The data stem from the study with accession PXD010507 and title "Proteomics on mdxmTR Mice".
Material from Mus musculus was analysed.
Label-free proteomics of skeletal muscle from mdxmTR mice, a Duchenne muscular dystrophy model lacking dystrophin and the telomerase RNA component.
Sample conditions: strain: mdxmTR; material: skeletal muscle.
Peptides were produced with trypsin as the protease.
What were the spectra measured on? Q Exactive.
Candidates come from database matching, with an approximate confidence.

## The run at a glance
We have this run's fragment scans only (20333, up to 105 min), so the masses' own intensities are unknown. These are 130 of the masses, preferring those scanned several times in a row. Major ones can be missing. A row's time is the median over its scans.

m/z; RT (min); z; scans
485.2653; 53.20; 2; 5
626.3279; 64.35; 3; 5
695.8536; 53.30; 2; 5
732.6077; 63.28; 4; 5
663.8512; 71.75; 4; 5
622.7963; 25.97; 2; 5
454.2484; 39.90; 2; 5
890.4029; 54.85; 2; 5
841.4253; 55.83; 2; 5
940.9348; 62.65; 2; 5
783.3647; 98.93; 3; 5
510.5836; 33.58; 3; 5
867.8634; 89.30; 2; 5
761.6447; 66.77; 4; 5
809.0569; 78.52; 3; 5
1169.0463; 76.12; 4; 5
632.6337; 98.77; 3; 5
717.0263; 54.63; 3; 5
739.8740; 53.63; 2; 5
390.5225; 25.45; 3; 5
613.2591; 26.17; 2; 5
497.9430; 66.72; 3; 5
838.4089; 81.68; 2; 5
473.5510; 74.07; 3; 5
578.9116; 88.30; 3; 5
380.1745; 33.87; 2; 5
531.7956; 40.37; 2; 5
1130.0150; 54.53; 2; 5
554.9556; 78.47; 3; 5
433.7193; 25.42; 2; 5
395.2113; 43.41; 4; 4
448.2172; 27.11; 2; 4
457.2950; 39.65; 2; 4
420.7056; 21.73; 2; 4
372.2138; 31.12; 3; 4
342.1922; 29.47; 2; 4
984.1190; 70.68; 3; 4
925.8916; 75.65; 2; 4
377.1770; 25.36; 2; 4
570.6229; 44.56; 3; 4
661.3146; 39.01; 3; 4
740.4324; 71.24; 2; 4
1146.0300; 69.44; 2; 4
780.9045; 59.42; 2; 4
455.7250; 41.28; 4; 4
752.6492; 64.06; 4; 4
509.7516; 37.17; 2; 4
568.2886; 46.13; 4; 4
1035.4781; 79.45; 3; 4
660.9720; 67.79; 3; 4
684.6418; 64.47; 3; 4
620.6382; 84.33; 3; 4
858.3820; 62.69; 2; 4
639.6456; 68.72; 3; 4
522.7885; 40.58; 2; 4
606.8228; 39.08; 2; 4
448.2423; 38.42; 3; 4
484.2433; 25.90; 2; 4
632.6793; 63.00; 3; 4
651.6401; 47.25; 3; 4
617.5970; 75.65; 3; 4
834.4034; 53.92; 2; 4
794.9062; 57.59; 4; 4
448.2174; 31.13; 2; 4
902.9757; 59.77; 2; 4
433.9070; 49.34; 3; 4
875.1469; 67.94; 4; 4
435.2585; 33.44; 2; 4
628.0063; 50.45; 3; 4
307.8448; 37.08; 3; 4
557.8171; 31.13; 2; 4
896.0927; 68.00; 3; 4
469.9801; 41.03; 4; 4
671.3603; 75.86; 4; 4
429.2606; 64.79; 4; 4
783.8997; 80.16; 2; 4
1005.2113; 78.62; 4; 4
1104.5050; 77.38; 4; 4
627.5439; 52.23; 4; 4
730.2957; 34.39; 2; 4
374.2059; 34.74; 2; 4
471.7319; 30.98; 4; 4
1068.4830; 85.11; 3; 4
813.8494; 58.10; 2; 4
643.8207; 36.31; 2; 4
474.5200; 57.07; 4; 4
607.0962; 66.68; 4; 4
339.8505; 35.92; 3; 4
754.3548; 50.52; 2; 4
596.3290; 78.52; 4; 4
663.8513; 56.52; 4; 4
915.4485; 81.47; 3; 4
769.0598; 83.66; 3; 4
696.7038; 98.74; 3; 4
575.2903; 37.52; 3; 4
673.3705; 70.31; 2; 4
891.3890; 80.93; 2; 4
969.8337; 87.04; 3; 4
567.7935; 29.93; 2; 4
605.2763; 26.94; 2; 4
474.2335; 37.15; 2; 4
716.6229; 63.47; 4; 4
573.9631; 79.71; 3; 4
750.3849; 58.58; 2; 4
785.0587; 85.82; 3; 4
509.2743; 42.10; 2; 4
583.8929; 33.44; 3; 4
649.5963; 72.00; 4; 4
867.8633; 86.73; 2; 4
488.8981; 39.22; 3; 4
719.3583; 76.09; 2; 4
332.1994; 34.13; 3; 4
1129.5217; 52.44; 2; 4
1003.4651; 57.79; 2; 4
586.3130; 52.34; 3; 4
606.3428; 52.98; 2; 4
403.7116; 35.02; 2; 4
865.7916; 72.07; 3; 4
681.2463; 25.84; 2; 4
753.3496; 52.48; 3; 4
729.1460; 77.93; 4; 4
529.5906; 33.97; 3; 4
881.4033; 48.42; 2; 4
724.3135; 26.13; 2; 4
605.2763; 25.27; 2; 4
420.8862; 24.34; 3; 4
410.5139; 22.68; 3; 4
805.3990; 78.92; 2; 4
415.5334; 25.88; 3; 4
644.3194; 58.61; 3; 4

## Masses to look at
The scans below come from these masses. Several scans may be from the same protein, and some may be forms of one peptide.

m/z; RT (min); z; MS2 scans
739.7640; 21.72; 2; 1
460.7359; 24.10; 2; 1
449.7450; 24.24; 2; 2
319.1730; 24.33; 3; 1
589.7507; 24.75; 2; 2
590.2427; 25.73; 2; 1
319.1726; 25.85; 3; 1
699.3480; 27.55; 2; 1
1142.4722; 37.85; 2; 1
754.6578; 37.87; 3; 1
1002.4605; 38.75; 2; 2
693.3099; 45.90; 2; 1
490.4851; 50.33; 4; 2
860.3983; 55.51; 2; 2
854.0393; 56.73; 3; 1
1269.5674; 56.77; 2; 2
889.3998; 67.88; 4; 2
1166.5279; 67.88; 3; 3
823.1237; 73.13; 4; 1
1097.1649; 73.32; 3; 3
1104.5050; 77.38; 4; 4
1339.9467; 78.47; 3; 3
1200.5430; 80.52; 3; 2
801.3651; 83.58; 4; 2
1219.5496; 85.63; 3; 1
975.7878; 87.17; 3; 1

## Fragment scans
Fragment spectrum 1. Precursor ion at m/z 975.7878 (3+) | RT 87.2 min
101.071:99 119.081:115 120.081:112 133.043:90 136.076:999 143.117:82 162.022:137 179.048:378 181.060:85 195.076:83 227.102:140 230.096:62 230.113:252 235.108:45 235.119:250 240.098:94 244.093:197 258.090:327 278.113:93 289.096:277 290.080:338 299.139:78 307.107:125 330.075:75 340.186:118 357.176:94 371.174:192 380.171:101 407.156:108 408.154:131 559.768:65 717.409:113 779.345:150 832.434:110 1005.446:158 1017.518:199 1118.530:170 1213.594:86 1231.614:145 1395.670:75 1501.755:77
Candidate: HPYFYAPELLYYAEQYNEILTQC[+57.0215]
Probability correct: 0.90
Other possibilities: nothing close
From: Albumin (Alb, P07724)
What each peak is: 179.048: y1; 307.107: y2; 408.154: y3; 235.119: b2; 779.345: b6; 1005.446: b8; 1118.530: b9; 559.768: b9++; 1231.614: b10; 289.096: y2-H2O; 290.080: y2-NH3; 380.171: b3-H2O; 1213.594: b10-H2O; 227.102: internal PE; 230.113: internal TQ; 235.108: internal YA; 244.093: internal NE; 278.113: internal YN; 340.186: internal PEL; 357.176: internal NEI; 407.156: internal YNE; 101.071: imm. Q; 120.081: imm. F; 133.043: imm. C(cam); 136.076: imm. Y

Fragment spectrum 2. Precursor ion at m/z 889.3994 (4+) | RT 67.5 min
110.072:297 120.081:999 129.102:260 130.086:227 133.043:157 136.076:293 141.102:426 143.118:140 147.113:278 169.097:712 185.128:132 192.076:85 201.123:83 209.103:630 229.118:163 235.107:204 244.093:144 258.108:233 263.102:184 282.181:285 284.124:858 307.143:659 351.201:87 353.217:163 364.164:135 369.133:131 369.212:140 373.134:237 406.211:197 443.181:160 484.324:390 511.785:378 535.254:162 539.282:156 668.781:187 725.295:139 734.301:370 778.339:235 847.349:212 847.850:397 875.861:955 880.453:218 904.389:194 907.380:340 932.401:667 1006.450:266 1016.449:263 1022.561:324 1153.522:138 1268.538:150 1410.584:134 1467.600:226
Candidate: AHC[+57.0215]LSEVEH[+57.0215]DTMPADLPAIAADFVEDQEVC[+57.0215]K
Probability correct: 0.55
Other possibilities: AHC[+57.0215]LSE[+57.0215]VEHDTMPADLPAIAADFVEDQEVC[+57.0215]K (prob. 0.05); AHC[+57.0215]LSEVE[+57.0215]HDTMPADLPAIAADFVEDQEVC[+57.0215]K (prob. 0.05); AHC[+57.0215]LSEVEHD[+57.0215]TMPADLPAIAADFVEDQEVC[+57.0215]K (prob. 0.05)
These differ only in where the modification sits.
From: Albumin (Alb, P07724), if the peptide is right
What each peak is for the leading candidate: 147.113: y1; 307.143: y2; 406.211: y3; 535.254: y4; 778.339: y6; 907.380: y7; 1006.450: y8; 1153.522: y9; 1268.538: y10; 209.103: b2; 369.133: b3; 668.781: b11++; 1467.600: b12; 734.301: b12++; 875.861: b15++; 932.401: b16++; 1016.449: b18++; 129.102: y1-H2O; 130.086: y1-NH3; 725.295: b12-H2O++; 141.102: internal PA-CO; 169.097: internal PA; 185.128: internal AI; 201.123: internal LS; 229.118: internal EV; 235.107: internal DF-CO; 244.093: internal DQ; 258.108: internal QE; 263.102: internal DF; 282.181: internal LPA; 284.124: internal PAD; 353.217: internal PAIA; 373.134: internal EDQ; 539.282: internal PAIAAD; 110.072: imm. H; 120.081: imm. F; 133.043: imm. C(cam)

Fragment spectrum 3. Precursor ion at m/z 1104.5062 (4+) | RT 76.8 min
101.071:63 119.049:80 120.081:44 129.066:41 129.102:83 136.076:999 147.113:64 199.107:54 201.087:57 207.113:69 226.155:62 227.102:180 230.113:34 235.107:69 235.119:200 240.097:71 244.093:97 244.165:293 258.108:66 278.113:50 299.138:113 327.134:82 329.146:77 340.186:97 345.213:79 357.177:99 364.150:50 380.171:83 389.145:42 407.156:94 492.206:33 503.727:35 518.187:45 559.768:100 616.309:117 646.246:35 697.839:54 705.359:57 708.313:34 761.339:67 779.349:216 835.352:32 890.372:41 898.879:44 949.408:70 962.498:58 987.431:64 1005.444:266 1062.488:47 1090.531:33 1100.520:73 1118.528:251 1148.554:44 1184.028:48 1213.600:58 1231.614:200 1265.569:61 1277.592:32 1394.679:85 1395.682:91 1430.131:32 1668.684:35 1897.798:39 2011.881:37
Relative to scan 1, this peptide measures about 1489.65 Da heavier. The peaks in common include scan 1's b2, b6, b8, b9, b9++ and b10. Moved by the same mass: that scan's y1 to 1668.684 (y14 here), y3 to 1897.798 (y16 here).
Candidate: HPYFYAPELLYYAEQYNEILTQC[+57.0215]C[+57.0215]AEADKESC[+57.0215]LTPK
Probability correct: 0.99
Other possibilities: nothing close
From: Albumin (Alb, P07724)
What each peak is: 147.113: y1; 244.165: y2; 345.213: y3; 705.359: y6; 962.498: y8; 1148.554: y10; 1277.592: y11; 1668.684: y14; 898.879: y15++; 1897.798: y16; 949.408: y16++; 1062.488: y18++; 1184.028: y20++; 1265.569: y21++; 235.119: b2; 708.313: b5; 779.349: b6; 1005.444: b8; 1118.528: b9; 559.768: b9++; 1231.614: b10; 616.309: b10++; 1394.679: b11; 697.839: b11++; 129.102: y1-H2O; 226.155: y2-H2O; 890.372: y15-NH3++; 380.171: b3-H2O; 761.339: b6-H2O; 987.431: b8-H2O; 1100.520: b9-H2O; 1213.600: b10-H2O; 1090.531: a9; 199.107: internal TP; 201.087: internal AE; 207.113: internal YA-CO; 227.102: internal PE; 230.113: internal TQ; 235.107: internal YA; 240.097: internal EQ-H2O; 244.093: internal NE; 258.108: internal EQ; 278.113: internal YN; 299.138: internal YY-CO; 327.134: internal YY; 329.146: internal AEQ; 340.186: internal PEL; 357.177: internal NEI; 364.150: internal YAE; 389.145: internal YNE-H2O; 407.156: internal YNE; 492.206: internal YAEQ; 101.071: imm. Q; 120.081: imm. F; 136.076: imm. Y; 1395.682: b11 13C

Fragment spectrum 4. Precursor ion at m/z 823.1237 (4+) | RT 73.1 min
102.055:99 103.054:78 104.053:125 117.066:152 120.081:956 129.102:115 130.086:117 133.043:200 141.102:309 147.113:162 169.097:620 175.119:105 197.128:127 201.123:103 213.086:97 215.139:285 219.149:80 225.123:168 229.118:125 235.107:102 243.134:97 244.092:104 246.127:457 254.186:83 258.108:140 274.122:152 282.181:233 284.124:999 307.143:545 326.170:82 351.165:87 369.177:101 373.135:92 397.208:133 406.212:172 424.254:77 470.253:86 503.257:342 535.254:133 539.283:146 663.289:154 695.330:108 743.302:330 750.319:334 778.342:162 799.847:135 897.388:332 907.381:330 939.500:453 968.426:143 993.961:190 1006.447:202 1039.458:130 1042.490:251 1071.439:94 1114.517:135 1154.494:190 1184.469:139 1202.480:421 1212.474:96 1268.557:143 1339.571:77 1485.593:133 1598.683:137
Candidate: C[+57.0215]LSEVEHDTMPADLPAIAADFVEDQEVC[+57.0215]K
Probability correct: 0.99
Other possibilities: nothing close
From: Albumin (Alb, P07724)
What each peak is: 147.113: y1; 307.143: y2; 406.212: y3; 535.254: y4; 778.342: y6; 907.381: y7; 1006.447: y8; 1339.571: y11; 274.122: b2; 1071.439: b9; 1202.480: b10; 1485.593: b13; 743.302: b13++; 1598.683: b14; 799.847: b14++; 129.102: y1-H2O; 130.086: y1-NH3; 1184.469: b10-H2O; 133.043: a1; 246.127: a2; 141.102: internal PA-CO; 169.097: internal PA; 201.123: internal LS; 229.118: internal EV; 244.092: internal DQ; 258.108: internal QE; 282.181: internal LPA; 284.124: internal PAD; 326.170: internal DLP; 373.135: internal EDQ; 397.208: internal PADL; 424.254: internal PAIAA; 539.283: internal PAIAAD; 102.055: imm. E; 104.053: imm. M; 120.081: imm. F

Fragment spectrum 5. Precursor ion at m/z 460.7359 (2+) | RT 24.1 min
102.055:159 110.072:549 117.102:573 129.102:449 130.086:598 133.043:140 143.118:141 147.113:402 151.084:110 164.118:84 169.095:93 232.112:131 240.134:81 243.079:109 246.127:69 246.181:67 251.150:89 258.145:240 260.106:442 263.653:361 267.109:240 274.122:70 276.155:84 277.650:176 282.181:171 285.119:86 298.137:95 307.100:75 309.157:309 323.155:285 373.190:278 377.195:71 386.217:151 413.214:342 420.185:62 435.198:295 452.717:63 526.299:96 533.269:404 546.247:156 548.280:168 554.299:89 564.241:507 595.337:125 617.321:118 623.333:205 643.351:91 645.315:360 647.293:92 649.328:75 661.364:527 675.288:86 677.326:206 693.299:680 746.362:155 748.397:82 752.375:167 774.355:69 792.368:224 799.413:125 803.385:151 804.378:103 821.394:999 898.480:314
Candidate: VC[+57.0215]LLHEK, carrying a sodium ion in place of a proton (+21.982 Da) at an undetermined site
Probability correct: 0.90
Other possibilities: nothing close
From: Albumin (Alb, P07724)
What each peak is: 147.113: y1; 298.137: y2; 435.198: y3; 548.280: y4; 661.364: y5; 821.394: y6; 260.106: b2; 373.190: b3; 623.333: b5; 774.355: b6; 129.102: y1-H2O; 130.086: y1-NH3; 643.351: y5-H2O; 803.385: y6-H2O; 232.112: a2; 595.337: a5; 746.362: a6; 110.072: imm. H; 133.043: imm. C(cam)

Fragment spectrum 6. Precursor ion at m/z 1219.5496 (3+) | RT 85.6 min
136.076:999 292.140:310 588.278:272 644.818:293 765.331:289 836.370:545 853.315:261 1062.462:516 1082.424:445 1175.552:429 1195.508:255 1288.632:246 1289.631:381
Candidate: H[+57.0215]PYFYAPELLYYAEQYNEILTQC[+57.0215]C[+57.0215]AEADK
Probability correct: 0.25
Other possibilities: [+57.0215]-HPYFYAPELLYYAEQYNEILTQC[+57.0215]C[+57.0215]AEADK (prob. 0.15)
These differ only in where the modification sits.
From: Albumin (Alb, P07724), if the peptide is right
What each peak is for the leading candidate: 853.315: y7; 1082.424: y9; 1195.508: y10; 292.140: b2; 765.331: b5; 836.370: b6; 1062.462: b8; 1175.552: b9; 588.278: b9++; 1288.632: b10; 644.818: b10++; 136.076: imm. Y; 1289.631: b10 13C

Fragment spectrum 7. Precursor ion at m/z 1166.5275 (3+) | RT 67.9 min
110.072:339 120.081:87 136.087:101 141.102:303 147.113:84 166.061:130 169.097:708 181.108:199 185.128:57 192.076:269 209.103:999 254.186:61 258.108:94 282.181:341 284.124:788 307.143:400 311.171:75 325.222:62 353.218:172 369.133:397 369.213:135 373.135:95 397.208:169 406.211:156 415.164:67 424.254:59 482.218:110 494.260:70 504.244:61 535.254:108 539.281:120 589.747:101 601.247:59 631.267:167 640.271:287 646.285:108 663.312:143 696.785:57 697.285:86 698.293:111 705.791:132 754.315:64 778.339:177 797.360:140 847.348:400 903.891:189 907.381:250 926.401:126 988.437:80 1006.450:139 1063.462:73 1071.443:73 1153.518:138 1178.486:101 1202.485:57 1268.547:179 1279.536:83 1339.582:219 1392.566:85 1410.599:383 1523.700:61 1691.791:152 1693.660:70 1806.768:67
Compared with scan 4, the neutral mass is about 208.09 Da heavier. Recurring here: scan 4's y1, y2, y3, y4, y6, y7, y8 and y11. Shifted by that mass, divided by the ion's charge: scan 4's b2 to 482.218 (b4 here), b9 to 1279.536 (b11 here), b13++ to 847.348 (b15++ here), b14 to 1806.768 (b16 here), b14++ to 903.891 (b16++ here).
Candidate: AHC[+57.0215]LSEVEHDTMPADLPAIAADFVEDQEVC[+57.0215]K
Probability correct: 0.99
Other possibilities: nothing close
From: Albumin (Alb, P07724)
What each peak is: 147.113: y1; 307.143: y2; 406.211: y3; 535.254: y4; 663.312: y5; 778.339: y6; 907.381: y7; 1006.450: y8; 1153.518: y9; 1268.547: y10; 1339.582: y11; 1523.700: y13; 1691.791: y15; 209.103: b2; 369.133: b3; 482.218: b4; 698.293: b6; 797.360: b7; 926.401: b8; 1063.462: b9; 1178.486: b10; 589.747: b10++; 1279.536: b11; 640.271: b11++; 705.791: b12++; 754.315: b13++; 847.348: b15++; 1806.768: b16; 903.891: b16++; 646.285: y5-NH3; 988.437: y8-H2O; 631.267: b11-H2O++; 1392.566: b12-H2O; 696.785: b12-H2O++; 181.108: a2; 141.102: internal PA-CO; 169.097: internal PA; 185.128: internal AI; 258.108: internal QE; 282.181: internal LPA; 284.124: internal PAD; 353.218: internal PAIA; 373.135: internal EDQ; 397.208: internal PADL; 415.164: internal MPAD; 424.254: internal PAIAA; 494.260: internal PADLP; 539.281: internal PAIAAD; 110.072: imm. H; 120.081: imm. F; 697.285: b12-H2O++ 13C

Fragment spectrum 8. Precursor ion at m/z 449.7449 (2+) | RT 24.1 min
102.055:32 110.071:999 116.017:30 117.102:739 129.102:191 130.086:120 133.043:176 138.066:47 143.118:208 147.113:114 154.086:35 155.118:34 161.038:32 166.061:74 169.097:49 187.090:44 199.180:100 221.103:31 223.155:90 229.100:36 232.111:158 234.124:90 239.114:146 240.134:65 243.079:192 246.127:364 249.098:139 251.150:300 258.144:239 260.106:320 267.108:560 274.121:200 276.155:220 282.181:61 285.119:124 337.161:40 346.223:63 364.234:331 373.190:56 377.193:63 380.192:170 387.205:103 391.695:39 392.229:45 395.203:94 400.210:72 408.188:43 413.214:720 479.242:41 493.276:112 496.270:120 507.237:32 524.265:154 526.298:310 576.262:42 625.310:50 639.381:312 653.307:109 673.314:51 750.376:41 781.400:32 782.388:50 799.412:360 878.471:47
Relative to scan 5, the neutral mass is about 21.98 Da lighter. The peaks in common include that scan's b2, b3 and y1. Moved by the same mass: scan 5's y2 to 276.155, y3 to 413.214, y4 to 526.298, y5 to 639.381, y6 to 799.412.
Candidate: VC[+57.0215]LLHEK
Probability correct: 0.99
Other possibilities: nothing close
From: Albumin (Alb, P07724)
What each peak is: 147.113: y1; 276.155: y2; 413.214: y3; 526.298: y4; 639.381: y5; 799.412: y6; 400.210: y6++; 260.106: b2; 373.190: b3; 129.102: y1-H2O; 130.086: y1-NH3; 258.144: y2-H2O; 395.203: y3-H2O; 781.400: y6-H2O; 782.388: y6-NH3; 391.695: y6-NH3++; 232.111: a2; 223.155: internal LH-CO; 239.114: internal HE-CO; 246.127: internal C[+57.0215]L-CO; 249.098: internal HE-H2O; 251.150: internal LH; 267.108: internal HE; 274.121: internal C[+57.0215]L; 364.234: internal LLH; 380.192: internal LHE; 387.205: internal C[+57.0215]LL; 493.276: internal LLHE; 524.265: internal C[+57.0215]LLH; 102.055: imm. E; 110.071: imm. H; 133.043: imm. C(cam)

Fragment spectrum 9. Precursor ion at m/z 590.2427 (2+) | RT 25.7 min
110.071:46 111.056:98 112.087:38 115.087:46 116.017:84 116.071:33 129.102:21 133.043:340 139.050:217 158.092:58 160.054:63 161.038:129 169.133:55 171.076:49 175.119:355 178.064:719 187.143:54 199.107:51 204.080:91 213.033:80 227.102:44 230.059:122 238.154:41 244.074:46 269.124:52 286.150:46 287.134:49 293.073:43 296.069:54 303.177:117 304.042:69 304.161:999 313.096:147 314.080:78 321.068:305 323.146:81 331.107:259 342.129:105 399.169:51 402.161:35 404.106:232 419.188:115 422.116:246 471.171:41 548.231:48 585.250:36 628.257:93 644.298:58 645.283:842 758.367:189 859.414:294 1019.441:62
Candidate: C[+57.0215]C[+57.0215]TLPEDQ[+0.9840]R
Probability correct: 0.99
Other possibilities: nothing close
From: Albumin (Alb, P07724)
What each peak is: 175.119: y1; 304.161: y2; 419.188: y3; 548.231: y4; 645.283: y5; 323.146: y5++; 758.367: y6; 859.414: y7; 1019.441: y8; 321.068: b2; 422.116: b3; 158.092: y1-NH3; 286.150: y2-H2O; 287.134: y2-NH3; 402.161: y3-NH3; 628.257: y5-NH3; 404.106: b3-H2O; 133.043: a1; 293.073: a2; 199.107: internal PE-CO; 227.102: internal PE; 342.129: internal PED; 471.171: internal PEDQ[+0.9840]; 112.087: imm. R-NH3

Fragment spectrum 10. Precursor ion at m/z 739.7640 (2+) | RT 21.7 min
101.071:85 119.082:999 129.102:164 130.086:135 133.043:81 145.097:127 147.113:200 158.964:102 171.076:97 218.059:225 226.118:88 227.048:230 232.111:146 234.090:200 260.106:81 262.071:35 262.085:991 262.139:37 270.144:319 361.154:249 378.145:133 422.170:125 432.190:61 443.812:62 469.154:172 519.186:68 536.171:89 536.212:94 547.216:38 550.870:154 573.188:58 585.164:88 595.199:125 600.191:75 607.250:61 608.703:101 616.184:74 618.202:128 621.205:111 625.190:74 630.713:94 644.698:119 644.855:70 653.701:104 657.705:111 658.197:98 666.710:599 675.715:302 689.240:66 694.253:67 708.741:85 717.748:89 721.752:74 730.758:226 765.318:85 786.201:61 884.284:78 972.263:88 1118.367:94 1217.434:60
Candidate: TC[+57.0215]VADESAANC[+57.0215]DK + a calcium ion in place of two protons (+37.947 Da) (site open)
Probability correct: 0.90
Other possibilities: nothing close
From: Albumin (Alb, P07724)
What each peak is: 147.113: y1; 262.139: y2; 422.170: y3; 536.212: y4; 607.250: y5; 765.318: y7; 1118.367: y10; 1217.434: y11; 689.240: y12++; 262.085: b2; 361.154: b3; 432.190: b4; 585.164: b5; 129.102: y1-H2O; 130.086: y1-NH3; 519.186: y4-NH3; 234.090: a2; 730.758: precursor-H2O++; 133.043: imm. C(cam)

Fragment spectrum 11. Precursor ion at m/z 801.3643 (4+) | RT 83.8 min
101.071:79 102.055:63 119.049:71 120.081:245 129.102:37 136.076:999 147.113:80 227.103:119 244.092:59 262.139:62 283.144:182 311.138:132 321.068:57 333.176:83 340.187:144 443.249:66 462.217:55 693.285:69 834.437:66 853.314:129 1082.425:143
Candidate: FYAPELLYYAEQYNEILTQC[+57.0215]C[+57.0215]AEADK
Probability correct: 0.90
Other possibilities: nothing close
From: Albumin (Alb, P07724)
What each peak is: 147.113: y1; 262.139: y2; 333.176: y3; 462.217: y4; 693.285: y6; 853.314: y7; 1082.425: y9; 311.138: b2; 834.437: b7; 129.102: y1-H2O; 283.144: a2; 227.103: internal PE; 244.092: internal NE; 321.068: internal C[+57.0215]C[+57.0215]; 340.187: internal PEL; 101.071: imm. Q; 102.055: imm. E; 120.081: imm. F; 136.076: imm. Y

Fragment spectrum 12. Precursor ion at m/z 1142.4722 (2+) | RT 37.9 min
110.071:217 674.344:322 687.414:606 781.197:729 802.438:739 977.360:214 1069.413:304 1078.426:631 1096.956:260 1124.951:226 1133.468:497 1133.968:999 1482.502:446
Candidate: EC[+57.0215]C[+57.0215]HGDLLEC[+57.0215]ADDRAELAK and a sodium ion in place of a proton (+21.982 Da), position not fixed by the fragments
Probability correct: 0.40
Other possibilities: nothing close
From: Albumin (Alb, P07724), if the peptide is right
What each peak is: 687.414: y6; 802.438: y7; 781.197: b6; 1482.502: b12; 977.360: b16++; 1069.413: b18++; 1133.468: precursor-H2O++; 1133.968: precursor-NH3++; 110.071: imm. H

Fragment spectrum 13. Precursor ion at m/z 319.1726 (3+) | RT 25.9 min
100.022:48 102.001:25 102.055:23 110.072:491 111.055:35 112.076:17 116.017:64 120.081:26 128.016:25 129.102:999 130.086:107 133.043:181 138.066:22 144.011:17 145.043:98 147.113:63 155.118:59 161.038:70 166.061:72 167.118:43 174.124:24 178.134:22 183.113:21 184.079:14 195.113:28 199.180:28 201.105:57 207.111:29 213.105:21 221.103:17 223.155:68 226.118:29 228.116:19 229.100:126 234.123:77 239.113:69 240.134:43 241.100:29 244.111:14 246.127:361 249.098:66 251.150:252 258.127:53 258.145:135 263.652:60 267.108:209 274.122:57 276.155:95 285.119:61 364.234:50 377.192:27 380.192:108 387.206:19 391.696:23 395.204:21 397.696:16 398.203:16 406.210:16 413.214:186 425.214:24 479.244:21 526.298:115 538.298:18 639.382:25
Relative to scan 8, the neutral mass is about 57.02 Da heavier. Shared peaks include scan 8's y1, y2, y3, y4 and y5.
Candidate: [+57.0215]-VC[+57.0215]LLHEK
Probability correct: 0.90
Other possibilities: nothing close
From: Albumin (Alb, P07724)
What each peak is: 147.113: y1; 276.155: y2; 413.214: y3; 207.111: y3++; 526.298: y4; 263.652: y4++; 639.382: y5; 130.086: y1-NH3; 258.145: y2-H2O; 395.204: y3-H2O; 391.696: y6-NH3++; 129.102: a1; 223.155: internal LH-CO; 239.113: internal HE-CO; 246.127: internal C[+57.0215]L-CO; 249.098: internal HE-H2O; 251.150: internal LH; 267.108: internal HE; 274.122: internal C[+57.0215]L; 364.234: internal LLH; 380.192: internal LHE; 387.206: internal C[+57.0215]LL; 102.055: imm. E; 110.072: imm. H; 133.043: imm. C(cam)

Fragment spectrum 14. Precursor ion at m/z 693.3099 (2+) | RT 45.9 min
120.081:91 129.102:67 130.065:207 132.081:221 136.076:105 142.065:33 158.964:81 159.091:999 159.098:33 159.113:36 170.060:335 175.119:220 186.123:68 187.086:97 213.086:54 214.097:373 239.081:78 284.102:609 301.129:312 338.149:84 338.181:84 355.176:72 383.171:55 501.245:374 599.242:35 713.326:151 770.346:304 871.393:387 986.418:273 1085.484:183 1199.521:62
Candidate: WNVDTGPDYYR
Probability correct: 0.99
Other possibilities: nothing close
From: Dual specificity phosphatase 29 (Dusp29, Q8BK84)
What each peak is: 175.119: y1; 338.181: y2; 501.245: y3; 713.326: y5; 871.393: y7; 986.418: y8; 1085.484: y9; 1199.521: y10; 301.129: b2; 770.346: b7; 284.102: b2-NH3; 383.171: b3-NH3; 599.242: b5-NH3; 213.086: internal PD; 136.076: imm. Y; 159.091: imm. W

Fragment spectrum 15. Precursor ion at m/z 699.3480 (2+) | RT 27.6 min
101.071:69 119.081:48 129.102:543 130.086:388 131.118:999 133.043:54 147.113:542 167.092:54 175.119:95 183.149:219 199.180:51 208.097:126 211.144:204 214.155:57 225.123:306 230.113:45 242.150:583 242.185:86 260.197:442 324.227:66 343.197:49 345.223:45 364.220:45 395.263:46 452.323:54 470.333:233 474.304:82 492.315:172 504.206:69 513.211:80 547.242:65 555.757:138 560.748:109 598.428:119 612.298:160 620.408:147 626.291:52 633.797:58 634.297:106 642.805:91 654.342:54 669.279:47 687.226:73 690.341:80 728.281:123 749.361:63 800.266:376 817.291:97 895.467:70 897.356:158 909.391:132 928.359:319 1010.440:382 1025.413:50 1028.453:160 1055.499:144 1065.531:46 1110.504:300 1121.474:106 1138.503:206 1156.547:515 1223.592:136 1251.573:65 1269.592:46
Candidate: LQTC[+57.0215]C[+57.0215]DKPLLK, carrying a sodium ion in place of a proton (+21.982 Da) at an undetermined site
Probability correct: 0.90
Other possibilities: nothing close
From: Albumin (Alb, P07724)
What each peak is: 147.113: y1; 260.197: y2; 470.333: y4; 598.428: y5; 895.467: y7; 1055.499: y8; 1156.547: y9; 642.805: y10++; 242.150: b2; 343.197: b3; 800.266: b6; 928.359: b7; 1025.413: b8; 513.211: b8++; 1138.503: b9; 1251.573: b10; 626.291: b10++; 129.102: y1-H2O; 130.086: y1-NH3; 242.185: y2-H2O; 452.323: y4-H2O; 633.797: y10-H2O++; 634.297: y10-NH3++; 225.123: b2-NH3; 504.206: b8-H2O++; 1121.474: b9-NH3; 560.748: b9-H2O++; 214.155: a2; 1110.504: a9; 1223.592: a10; 690.341: precursor-H2O++; 183.149: internal PL-CO; 211.144: internal PL; 230.113: internal QT; 324.227: internal PLL; 101.071: imm. Q; 133.043: imm. C(cam)

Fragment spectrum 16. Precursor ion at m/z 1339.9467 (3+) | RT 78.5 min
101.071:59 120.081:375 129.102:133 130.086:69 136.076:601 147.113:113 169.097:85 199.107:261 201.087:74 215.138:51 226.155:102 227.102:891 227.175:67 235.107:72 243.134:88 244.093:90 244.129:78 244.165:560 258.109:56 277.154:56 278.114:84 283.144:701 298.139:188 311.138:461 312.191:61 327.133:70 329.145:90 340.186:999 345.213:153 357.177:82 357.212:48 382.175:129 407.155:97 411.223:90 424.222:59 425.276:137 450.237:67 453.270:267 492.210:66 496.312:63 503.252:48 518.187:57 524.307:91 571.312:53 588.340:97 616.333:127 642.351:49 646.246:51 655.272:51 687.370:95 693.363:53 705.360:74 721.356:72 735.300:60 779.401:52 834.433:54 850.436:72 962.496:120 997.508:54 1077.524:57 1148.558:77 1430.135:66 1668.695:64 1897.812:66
Relative to scan 3, the neutral mass is about 397.18 Da lighter. The peaks in common include that scan's y1, y2, y3, y6, y8, y10, y14 and y16. Shifted by that mass: scan 3's b5 to 311.138 (b2 here), b6 to 382.175 (b3 here), b9 to 721.356 (b6 here), b10 to 834.433 (b7 here), b11 to 997.508 (b8 here).
Candidate: FYAPELLYYAEQYNEILTQC[+57.0215]C[+57.0215]AEADKESC[+57.0215]LTPK
Probability correct: 0.90
Other possibilities: nothing close
From: Albumin (Alb, P07724)
What each peak is: 147.113: y1; 244.165: y2; 345.213: y3; 705.360: y6; 962.496: y8; 1077.524: y9; 1148.558: y10; 1668.695: y14; 1897.812: y16; 311.138: b2; 382.175: b3; 721.356: b6; 834.433: b7; 997.508: b8; 129.102: y1-H2O; 130.086: y1-NH3; 226.155: y2-H2O; 283.144: a2; 693.363: a6; 169.097: internal AP; 199.107: internal TP; 201.087: internal AE; 215.138: internal LT; 227.102: internal PE; 227.175: internal LL; 235.107: internal YA; 243.134: internal EL; 244.093: internal NE; 244.129: internal DK; 258.109: internal EQ; 277.154: internal LY; 278.114: internal YN; 298.139: internal APE; 312.191: internal LTP; 327.133: internal YY; 329.145: internal AEQ; 340.186: internal PEL; 357.177: internal NEI; 407.155: internal YNE; 411.223: internal APEL; 453.270: internal PELL; 492.210: internal YAEQ; 616.333: internal PELLY; 779.401: internal PELLYY; 101.071: imm. Q; 120.081: imm. F; 136.076: imm. Y

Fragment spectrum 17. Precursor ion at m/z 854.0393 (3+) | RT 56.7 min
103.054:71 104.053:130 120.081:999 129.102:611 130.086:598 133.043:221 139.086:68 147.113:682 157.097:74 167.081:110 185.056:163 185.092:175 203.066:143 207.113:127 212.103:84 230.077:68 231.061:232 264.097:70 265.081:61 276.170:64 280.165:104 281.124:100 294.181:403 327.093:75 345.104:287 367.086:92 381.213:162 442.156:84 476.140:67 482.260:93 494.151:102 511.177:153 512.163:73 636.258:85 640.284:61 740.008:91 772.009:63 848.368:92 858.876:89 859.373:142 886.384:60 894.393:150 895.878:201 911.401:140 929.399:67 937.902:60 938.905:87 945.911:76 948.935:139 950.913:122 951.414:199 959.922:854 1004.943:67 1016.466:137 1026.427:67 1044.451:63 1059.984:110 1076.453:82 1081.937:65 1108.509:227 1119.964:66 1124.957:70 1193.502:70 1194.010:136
Candidate: DDNPSLPPFERPEAEAMC[+57.0215]TSFK with a sodium ion in place of a proton (+21.982 Da) (unlocalised)
Probability correct: 0.90
Other possibilities: nothing close
From: Albumin (Alb, P07724)
What each peak is: 147.113: y1; 294.181: y2; 381.213: y3; 482.260: y4; 1044.451: y9; 911.401: y15++; 1016.466: y17++; 1059.984: y18++; 1108.509: y19++; 231.061: b2; 345.104: b3; 442.156: b4; 858.876: b15++; 894.393: b16++; 959.922: b17++; 129.102: y1-H2O; 130.086: y1-NH3; 276.170: y2-H2O; 327.093: b3-H2O; 511.177: b5-H2O; 512.163: b5-NH3; 950.913: b17-H2O++; 1081.937: b19-NH3++; 1124.957: b20-H2O++; 203.066: a2; 848.368: precursor-NH3+++; 157.097: internal PS-CO; 167.081: internal PS-H2O; 185.092: internal PS; 212.103: internal NP; 230.077: internal DN; 104.053: imm. M; 120.081: imm. F; 133.043: imm. C(cam); 859.373: b15++ 13C; 951.414: b17-H2O++ 13C

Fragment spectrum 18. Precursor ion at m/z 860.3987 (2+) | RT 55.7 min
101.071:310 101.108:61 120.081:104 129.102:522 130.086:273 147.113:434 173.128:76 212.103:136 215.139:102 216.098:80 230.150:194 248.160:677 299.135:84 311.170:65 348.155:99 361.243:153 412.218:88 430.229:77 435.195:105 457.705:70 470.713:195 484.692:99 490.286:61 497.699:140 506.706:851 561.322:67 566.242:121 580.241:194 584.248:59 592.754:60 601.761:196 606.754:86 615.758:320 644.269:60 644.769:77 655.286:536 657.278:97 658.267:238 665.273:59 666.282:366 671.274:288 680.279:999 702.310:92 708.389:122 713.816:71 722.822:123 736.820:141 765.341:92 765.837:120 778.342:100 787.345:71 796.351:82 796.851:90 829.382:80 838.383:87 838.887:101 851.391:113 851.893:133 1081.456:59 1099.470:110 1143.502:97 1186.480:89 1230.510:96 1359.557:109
Candidate: LSQTFPNADFAEITK + a calcium ion in place of two protons (+37.947 Da) (site open)
Probability correct: 0.90
Other possibilities: nothing close
From: Albumin (Alb, P07724)
What each peak is: 147.113: y1; 248.160: y2; 361.243: y3; 490.286: y4; 561.322: y5; 708.389: y6; 1143.502: y10; 430.229: b4; 1230.510: b11; 1359.557: b12; 129.102: y1-H2O; 130.086: y1-NH3; 230.150: y2-H2O; 311.170: b3-H2O; 412.218: b4-H2O; 173.128: a2; 851.391: precursor-H2O++; 348.155: internal FAE; 101.071: imm. Q; 101.108: imm. K; 120.081: imm. F; 851.893: precursor-H2O++ 13C

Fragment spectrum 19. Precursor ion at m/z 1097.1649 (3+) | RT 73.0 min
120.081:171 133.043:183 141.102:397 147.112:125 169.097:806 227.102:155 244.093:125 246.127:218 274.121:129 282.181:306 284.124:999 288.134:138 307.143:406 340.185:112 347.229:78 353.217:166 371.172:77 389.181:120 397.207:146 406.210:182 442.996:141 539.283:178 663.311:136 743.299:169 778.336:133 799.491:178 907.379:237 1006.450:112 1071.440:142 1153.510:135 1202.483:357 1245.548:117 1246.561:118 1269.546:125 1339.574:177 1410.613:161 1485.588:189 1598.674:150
Same neutral mass as scan 4, in a different charge state and at about the same time. Shared peaks include that scan's b14, y1, y2, y3, y6, y7, y8 and y11.
Candidate: C[+57.0215]LSEVEHDTMPADLPAIAADFVEDQEVC[+57.0215]K
Probability correct: 0.99
Other possibilities: nothing close
From: Albumin (Alb, P07724)
What each peak is: 147.112: y1; 307.143: y2; 406.210: y3; 663.311: y5; 778.336: y6; 907.379: y7; 1006.450: y8; 1153.510: y9; 1339.574: y11; 1410.613: y12; 274.121: b2; 1071.440: b9; 1202.483: b10; 1485.588: b13; 743.299: b13++; 1598.674: b14; 389.181: y3-NH3; 133.043: a1; 246.127: a2; 141.102: internal PA-CO; 169.097: internal PA; 244.093: internal DQ; 282.181: internal LPA; 284.124: internal PAD; 353.217: internal PAIA; 397.207: internal PADL; 539.283: internal PAIAAD; 120.081: imm. F

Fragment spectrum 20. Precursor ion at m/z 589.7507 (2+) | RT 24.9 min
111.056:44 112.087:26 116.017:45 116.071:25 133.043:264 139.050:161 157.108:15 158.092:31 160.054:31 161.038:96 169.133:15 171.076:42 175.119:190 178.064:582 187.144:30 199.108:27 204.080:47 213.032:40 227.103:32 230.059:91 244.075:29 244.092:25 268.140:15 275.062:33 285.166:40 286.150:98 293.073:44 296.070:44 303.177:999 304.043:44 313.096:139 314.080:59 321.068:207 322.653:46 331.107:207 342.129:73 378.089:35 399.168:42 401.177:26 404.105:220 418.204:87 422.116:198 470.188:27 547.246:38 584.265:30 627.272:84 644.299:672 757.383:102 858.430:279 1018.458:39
Compared with scan 9, the neutral mass is about 0.98 Da lighter. The peaks in common include that scan's b2, b3 and y1. Shifted by that mass, divided by the ion's charge: that scan's y2 to 303.177, y3 to 418.204, y4 to 547.246, y5 to 644.299, y5++ to 322.653.
Candidate: C[+57.0215]C[+57.0215]TLPEDQR
Probability correct: 0.99
Other possibilities: nothing close
From: Albumin (Alb, P07724)
What each peak is: 175.119: y1; 303.177: y2; 418.204: y3; 547.246: y4; 644.299: y5; 322.653: y5++; 757.383: y6; 858.430: y7; 1018.458: y8; 321.068: b2; 422.116: b3; 157.108: y1-H2O; 158.092: y1-NH3; 285.166: y2-H2O; 286.150: y2-NH3; 401.177: y3-NH3; 627.272: y5-NH3; 404.105: b3-H2O; 133.043: a1; 293.073: a2; 199.108: internal PE-CO; 227.103: internal PE; 244.092: internal DQ; 342.129: internal PED; 470.188: internal PEDQ; 112.087: imm. R-NH3

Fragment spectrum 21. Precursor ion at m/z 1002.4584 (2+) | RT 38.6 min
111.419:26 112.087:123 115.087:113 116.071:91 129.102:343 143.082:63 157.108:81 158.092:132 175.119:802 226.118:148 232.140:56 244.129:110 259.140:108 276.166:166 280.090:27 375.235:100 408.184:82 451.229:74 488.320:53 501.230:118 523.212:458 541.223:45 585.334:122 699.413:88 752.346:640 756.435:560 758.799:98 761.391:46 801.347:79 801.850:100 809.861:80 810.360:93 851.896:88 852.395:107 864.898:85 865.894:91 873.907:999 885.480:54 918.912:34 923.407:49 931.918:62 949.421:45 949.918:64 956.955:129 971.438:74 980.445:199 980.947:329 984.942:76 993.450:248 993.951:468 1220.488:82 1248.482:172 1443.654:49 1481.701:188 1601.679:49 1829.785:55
Candidate: AADKDTC[+57.0215]FSTEGPNLVTR + a sodium ion in place of a proton (+21.982 Da) (site open)
Probability correct: 0.90
Other possibilities: nothing close
From: Albumin (Alb, P07724)
What each peak is: 175.119: y1; 276.166: y2; 375.235: y3; 488.320: y4; 699.413: y6; 756.435: y7; 885.480: y8; 1481.701: y13; 143.082: b2; 280.090: b3; 408.184: b4; 523.212: b5; 1248.482: b11; 758.799: b14++; 1829.785: b17; 157.108: y1-H2O; 158.092: y1-NH3; 259.140: y2-NH3; 585.334: y5-NH3; 115.087: a2; 1220.488: a11; 993.450: precursor-H2O++; 993.951: precursor-NH3++; 244.129: internal KD; 112.087: imm. R-NH3

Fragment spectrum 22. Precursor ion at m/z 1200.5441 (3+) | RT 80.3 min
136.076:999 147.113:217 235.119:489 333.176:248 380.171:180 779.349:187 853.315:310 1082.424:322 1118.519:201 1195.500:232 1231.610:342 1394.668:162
Relative to scan 11, the neutral mass is about 397.18 Da heavier. Recurring here: that scan's y1, y3, y7 and y9. Moved by the same mass: scan 11's b7 to 1231.610 (b10 here).
Candidate: HPYFYAPELLYYAEQYNEILTQC[+57.0215]C[+57.0215]AEADK
Probability correct: 0.90
Other possibilities: nothing close
From: Albumin (Alb, P07724)
What each peak is: 147.113: y1; 333.176: y3; 853.315: y7; 1082.424: y9; 1195.500: y10; 235.119: b2; 779.349: b6; 1118.519: b9; 1231.610: b10; 1394.668: b11; 380.171: b3-H2O; 136.076: imm. Y

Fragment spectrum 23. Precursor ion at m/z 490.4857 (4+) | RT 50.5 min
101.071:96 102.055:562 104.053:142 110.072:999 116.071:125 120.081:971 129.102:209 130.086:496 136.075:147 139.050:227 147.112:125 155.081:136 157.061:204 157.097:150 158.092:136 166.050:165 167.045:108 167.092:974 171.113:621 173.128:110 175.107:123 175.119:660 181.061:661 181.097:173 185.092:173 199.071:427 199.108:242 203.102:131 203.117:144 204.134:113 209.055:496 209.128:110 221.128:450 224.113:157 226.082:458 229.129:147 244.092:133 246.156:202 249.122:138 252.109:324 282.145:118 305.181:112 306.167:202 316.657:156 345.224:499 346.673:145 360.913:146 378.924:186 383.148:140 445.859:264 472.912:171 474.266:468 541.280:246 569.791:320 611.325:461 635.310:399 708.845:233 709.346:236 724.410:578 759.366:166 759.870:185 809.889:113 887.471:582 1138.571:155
Candidate: ENPTTFMGH[+57.0215]YLHEVAR
Probability correct: 0.90
Other possibilities: nothing close
From: Albumin (Alb, P07724)
What each peak is: 175.119: y1; 246.156: y2; 345.224: y3; 474.266: y4; 611.325: y5; 306.167: y5++; 724.410: y6; 887.471: y7; 541.280: y8++; 1138.571: y9; 569.791: y9++; 635.310: y10++; 708.845: y11++; 759.366: y12++; 809.889: y13++; 244.092: b2; 158.092: y1-NH3; 229.129: y2-NH3; 226.082: b2-H2O; 102.055: a1; 171.113: internal VA; 175.107: internal TT-CO; 181.097: internal PT-H2O; 185.092: internal TT-H2O; 199.108: internal PT; 203.102: internal TT; 221.128: internal TF-CO; 224.113: internal GH[+57.0215]-CO; 249.122: internal TF; 252.109: internal GH[+57.0215]; 383.148: internal MGH[+57.0215]; 104.053: imm. M; 110.072: imm. H; 120.081: imm. F; 136.075: imm. Y; 709.346: y11++ 13C; 759.870: y12++ 13C

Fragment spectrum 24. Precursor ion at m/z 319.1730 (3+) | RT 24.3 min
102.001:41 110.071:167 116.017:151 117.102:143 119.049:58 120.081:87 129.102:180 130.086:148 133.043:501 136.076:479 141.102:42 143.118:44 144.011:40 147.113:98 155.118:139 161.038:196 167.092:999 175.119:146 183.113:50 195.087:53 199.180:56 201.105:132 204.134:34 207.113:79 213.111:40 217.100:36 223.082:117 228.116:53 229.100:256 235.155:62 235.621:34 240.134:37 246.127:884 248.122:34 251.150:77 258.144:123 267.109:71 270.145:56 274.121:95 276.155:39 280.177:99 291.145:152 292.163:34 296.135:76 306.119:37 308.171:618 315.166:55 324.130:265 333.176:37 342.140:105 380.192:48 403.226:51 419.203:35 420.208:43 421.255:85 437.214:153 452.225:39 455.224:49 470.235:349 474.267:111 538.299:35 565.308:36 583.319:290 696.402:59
Against scan 8, the neutral mass is about 57.02 Da heavier. The peaks in common include that scan's y1 and y2. Shifted by that mass: scan 8's y3 to 470.235, y4 to 583.319, y5 to 696.402.
Candidate: VC[+57.0215]LLH[+57.0215]EK
Probability correct: 0.70
Other possibilities: VC[+57.0215]LLHE[+57.0215]K (prob. 0.05)
These differ only in where the modification sits.
From: Albumin (Alb, P07724), if the peptide is right
What each peak is for the leading candidate: 147.113: y1; 276.155: y2; 470.235: y3; 235.621: y3++; 583.319: y4; 292.163: y4++; 696.402: y5; 129.102: y1-H2O; 130.086: y1-NH3; 258.144: y2-H2O; 452.225: y3-H2O; 565.308: y4-H2O; 420.208: y6-NH3++; 110.071: imm. H; 133.043: imm. C(cam)

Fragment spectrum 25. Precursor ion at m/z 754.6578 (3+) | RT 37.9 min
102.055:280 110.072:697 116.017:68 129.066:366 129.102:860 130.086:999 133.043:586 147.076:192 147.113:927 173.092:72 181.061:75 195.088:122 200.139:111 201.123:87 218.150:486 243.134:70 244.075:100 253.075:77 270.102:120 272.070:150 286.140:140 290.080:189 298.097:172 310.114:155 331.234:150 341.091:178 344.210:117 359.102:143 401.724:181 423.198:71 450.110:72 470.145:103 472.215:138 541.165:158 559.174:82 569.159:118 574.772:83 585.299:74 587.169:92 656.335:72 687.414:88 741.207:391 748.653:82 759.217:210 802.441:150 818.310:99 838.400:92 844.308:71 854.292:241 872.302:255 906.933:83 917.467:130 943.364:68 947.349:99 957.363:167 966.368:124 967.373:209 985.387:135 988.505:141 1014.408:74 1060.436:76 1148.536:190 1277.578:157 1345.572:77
Candidate: EC[+57.0215]C[+57.0215]HGDLLEC[+57.0215]ADDRAELAK
Probability correct: 0.99
Other possibilities: nothing close
From: Albumin (Alb, P07724)
What each peak is: 147.113: y1; 218.150: y2; 331.234: y3; 687.414: y6; 344.210: y6++; 802.441: y7; 401.724: y7++; 917.467: y8; 988.505: y9; 1148.536: y10; 574.772: y10++; 1277.578: y11; 838.400: y15++; 906.933: y16++; 290.080: b2; 450.110: b3; 587.169: b4; 759.217: b6; 872.302: b7; 985.387: b8; 966.368: b16++; 129.102: y1-H2O; 130.086: y1-NH3; 200.139: y2-H2O; 201.123: y2-NH3; 272.070: b2-H2O; 569.159: b4-H2O; 741.207: b6-H2O; 854.292: b7-H2O; 967.373: b8-H2O; 957.363: b16-H2O++; 102.055: a1; 559.174: a4; 844.308: a7; 748.653: precursor-H2O+++; 195.088: internal HG; 243.134: internal LE; 270.102: internal C[+57.0215]H-CO; 286.140: internal GDL; 298.097: internal C[+57.0215]H; 310.114: internal HGD; 423.198: internal HGDL; 470.145: internal C[+57.0215]HGD; 472.215: internal DRAE; 110.072: imm. H; 133.043: imm. C(cam)

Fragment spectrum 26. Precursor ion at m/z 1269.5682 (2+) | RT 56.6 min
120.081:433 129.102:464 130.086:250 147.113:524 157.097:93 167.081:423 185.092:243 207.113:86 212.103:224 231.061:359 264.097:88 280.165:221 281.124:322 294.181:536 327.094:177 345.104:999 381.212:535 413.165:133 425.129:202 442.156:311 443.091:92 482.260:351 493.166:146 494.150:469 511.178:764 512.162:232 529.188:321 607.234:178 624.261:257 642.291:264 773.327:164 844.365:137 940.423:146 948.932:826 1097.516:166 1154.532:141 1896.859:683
Relative to scan 17, this peptide measures about 21.97 Da lighter. Shared peaks include that scan's b2, b3, b4, y1, y2, y3 and y4. Moved by the same mass, divided by the ion's charge: that scan's b17++ to 948.932, y19++ to 1097.516.
Candidate: DDNPSLPPFERPEAEAMC[+57.0215]TSFK
Probability correct: 0.99
Other possibilities: nothing close
From: Albumin (Alb, P07724)
What each peak is: 147.113: y1; 294.181: y2; 381.212: y3; 482.260: y4; 642.291: y5; 773.327: y6; 844.365: y7; 1097.516: y19++; 1154.532: y20++; 231.061: b2; 345.104: b3; 442.156: b4; 529.188: b5; 948.932: b17++; 129.102: y1-H2O; 130.086: y1-NH3; 327.094: b3-H2O; 425.129: b4-NH3; 511.178: b5-H2O; 512.162: b5-NH3; 624.261: b6-H2O; 157.097: internal PS-CO; 167.081: internal PS-H2O; 185.092: internal PS; 212.103: internal NP; 120.081: imm. F

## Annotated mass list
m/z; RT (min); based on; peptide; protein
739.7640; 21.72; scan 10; TC[+57.0215]VADESAANC[+57.0215]DK with a calcium ion in place of two protons (+37.947 Da) (unlocalised); Alb
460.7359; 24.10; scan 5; VC[+57.0215]LLHEK, carrying a sodium ion in place of a proton (+21.982 Da) at an undetermined site; Alb
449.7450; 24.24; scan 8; VC[+57.0215]LLHEK; Alb
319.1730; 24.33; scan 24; VC[+57.0215]LLH[+57.0215]EK (uncertain); Alb, if the peptide is right
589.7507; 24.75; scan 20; C[+57.0215]C[+57.0215]TLPEDQR; Alb
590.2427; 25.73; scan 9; C[+57.0215]C[+57.0215]TLPEDQ[+0.9840]R; Alb
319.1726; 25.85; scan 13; [+57.0215]-VC[+57.0215]LLHEK; Alb
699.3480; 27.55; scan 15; LQTC[+57.0215]C[+57.0215]DKPLLK + a sodium ion in place of a proton (+21.982 Da) (site open); Alb
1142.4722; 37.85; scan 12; EC[+57.0215]C[+57.0215]HGDLLEC[+57.0215]ADDRAELAK + a sodium ion in place of a proton (+21.982 Da) (site open) (only a guess); Alb, if the peptide is right
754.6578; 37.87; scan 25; EC[+57.0215]C[+57.0215]HGDLLEC[+57.0215]ADDRAELAK; Alb
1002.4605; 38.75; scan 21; AADKDTC[+57.0215]FSTEGPNLVTR with a sodium ion in place of a proton (+21.982 Da) (unlocalised); Alb
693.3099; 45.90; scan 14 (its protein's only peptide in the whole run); WNVDTGPDYYR; Dusp29 (rests on one peptide)
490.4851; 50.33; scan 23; ENPTTFMGH[+57.0215]YLHEVAR; Alb
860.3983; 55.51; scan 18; LSQTFPNADFAEITK with a calcium ion in place of two protons (+37.947 Da) (unlocalised); Alb
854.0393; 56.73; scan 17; DDNPSLPPFERPEAEAMC[+57.0215]TSFK plus a sodium ion in place of a proton (+21.982 Da), site not determined; Alb
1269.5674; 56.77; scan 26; DDNPSLPPFERPEAEAMC[+57.0215]TSFK; Alb
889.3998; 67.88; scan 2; AHC[+57.0215]LSEVEH[+57.0215]DTMPADLPAIAADFVEDQEVC[+57.0215]K (uncertain); Alb, if the peptide is right
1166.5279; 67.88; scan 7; AHC[+57.0215]LSEVEHDTMPADLPAIAADFVEDQEVC[+57.0215]K; Alb
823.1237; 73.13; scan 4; C[+57.0215]LSEVEHDTMPADLPAIAADFVEDQEVC[+57.0215]K; Alb
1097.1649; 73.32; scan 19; C[+57.0215]LSEVEHDTMPADLPAIAADFVEDQEVC[+57.0215]K; Alb
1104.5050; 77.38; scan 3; HPYFYAPELLYYAEQYNEILTQC[+57.0215]C[+57.0215]AEADKESC[+57.0215]LTPK; Alb
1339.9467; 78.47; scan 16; FYAPELLYYAEQYNEILTQC[+57.0215]C[+57.0215]AEADKESC[+57.0215]LTPK; Alb
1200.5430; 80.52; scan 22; HPYFYAPELLYYAEQYNEILTQC[+57.0215]C[+57.0215]AEADK; Alb
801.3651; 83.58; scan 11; FYAPELLYYAEQYNEILTQC[+57.0215]C[+57.0215]AEADK; Alb
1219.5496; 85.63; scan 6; H[+57.0215]PYFYAPELLYYAEQYNEILTQC[+57.0215]C[+57.0215]AEADK (only a guess); Alb, if the peptide is right
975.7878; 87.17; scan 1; HPYFYAPELLYYAEQYNEILTQC[+57.0215]; Alb

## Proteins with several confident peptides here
- Scans 1, 3, 4, 5, 7, 8, 9, 10, 11, 13, 15, 16, 17, 18, 19, 20, 21, 22, 23, 25 and 26: 16 peptides of Albumin (Alb, P07724). These scans cover residues 76-88, 131-168, 170-205, 243-257, 268-286, 299-309, 311-341, 461-469, 484-490 and 585-602 of its 608 residues. Scans 2, 6, 12 and 24 may belong here too.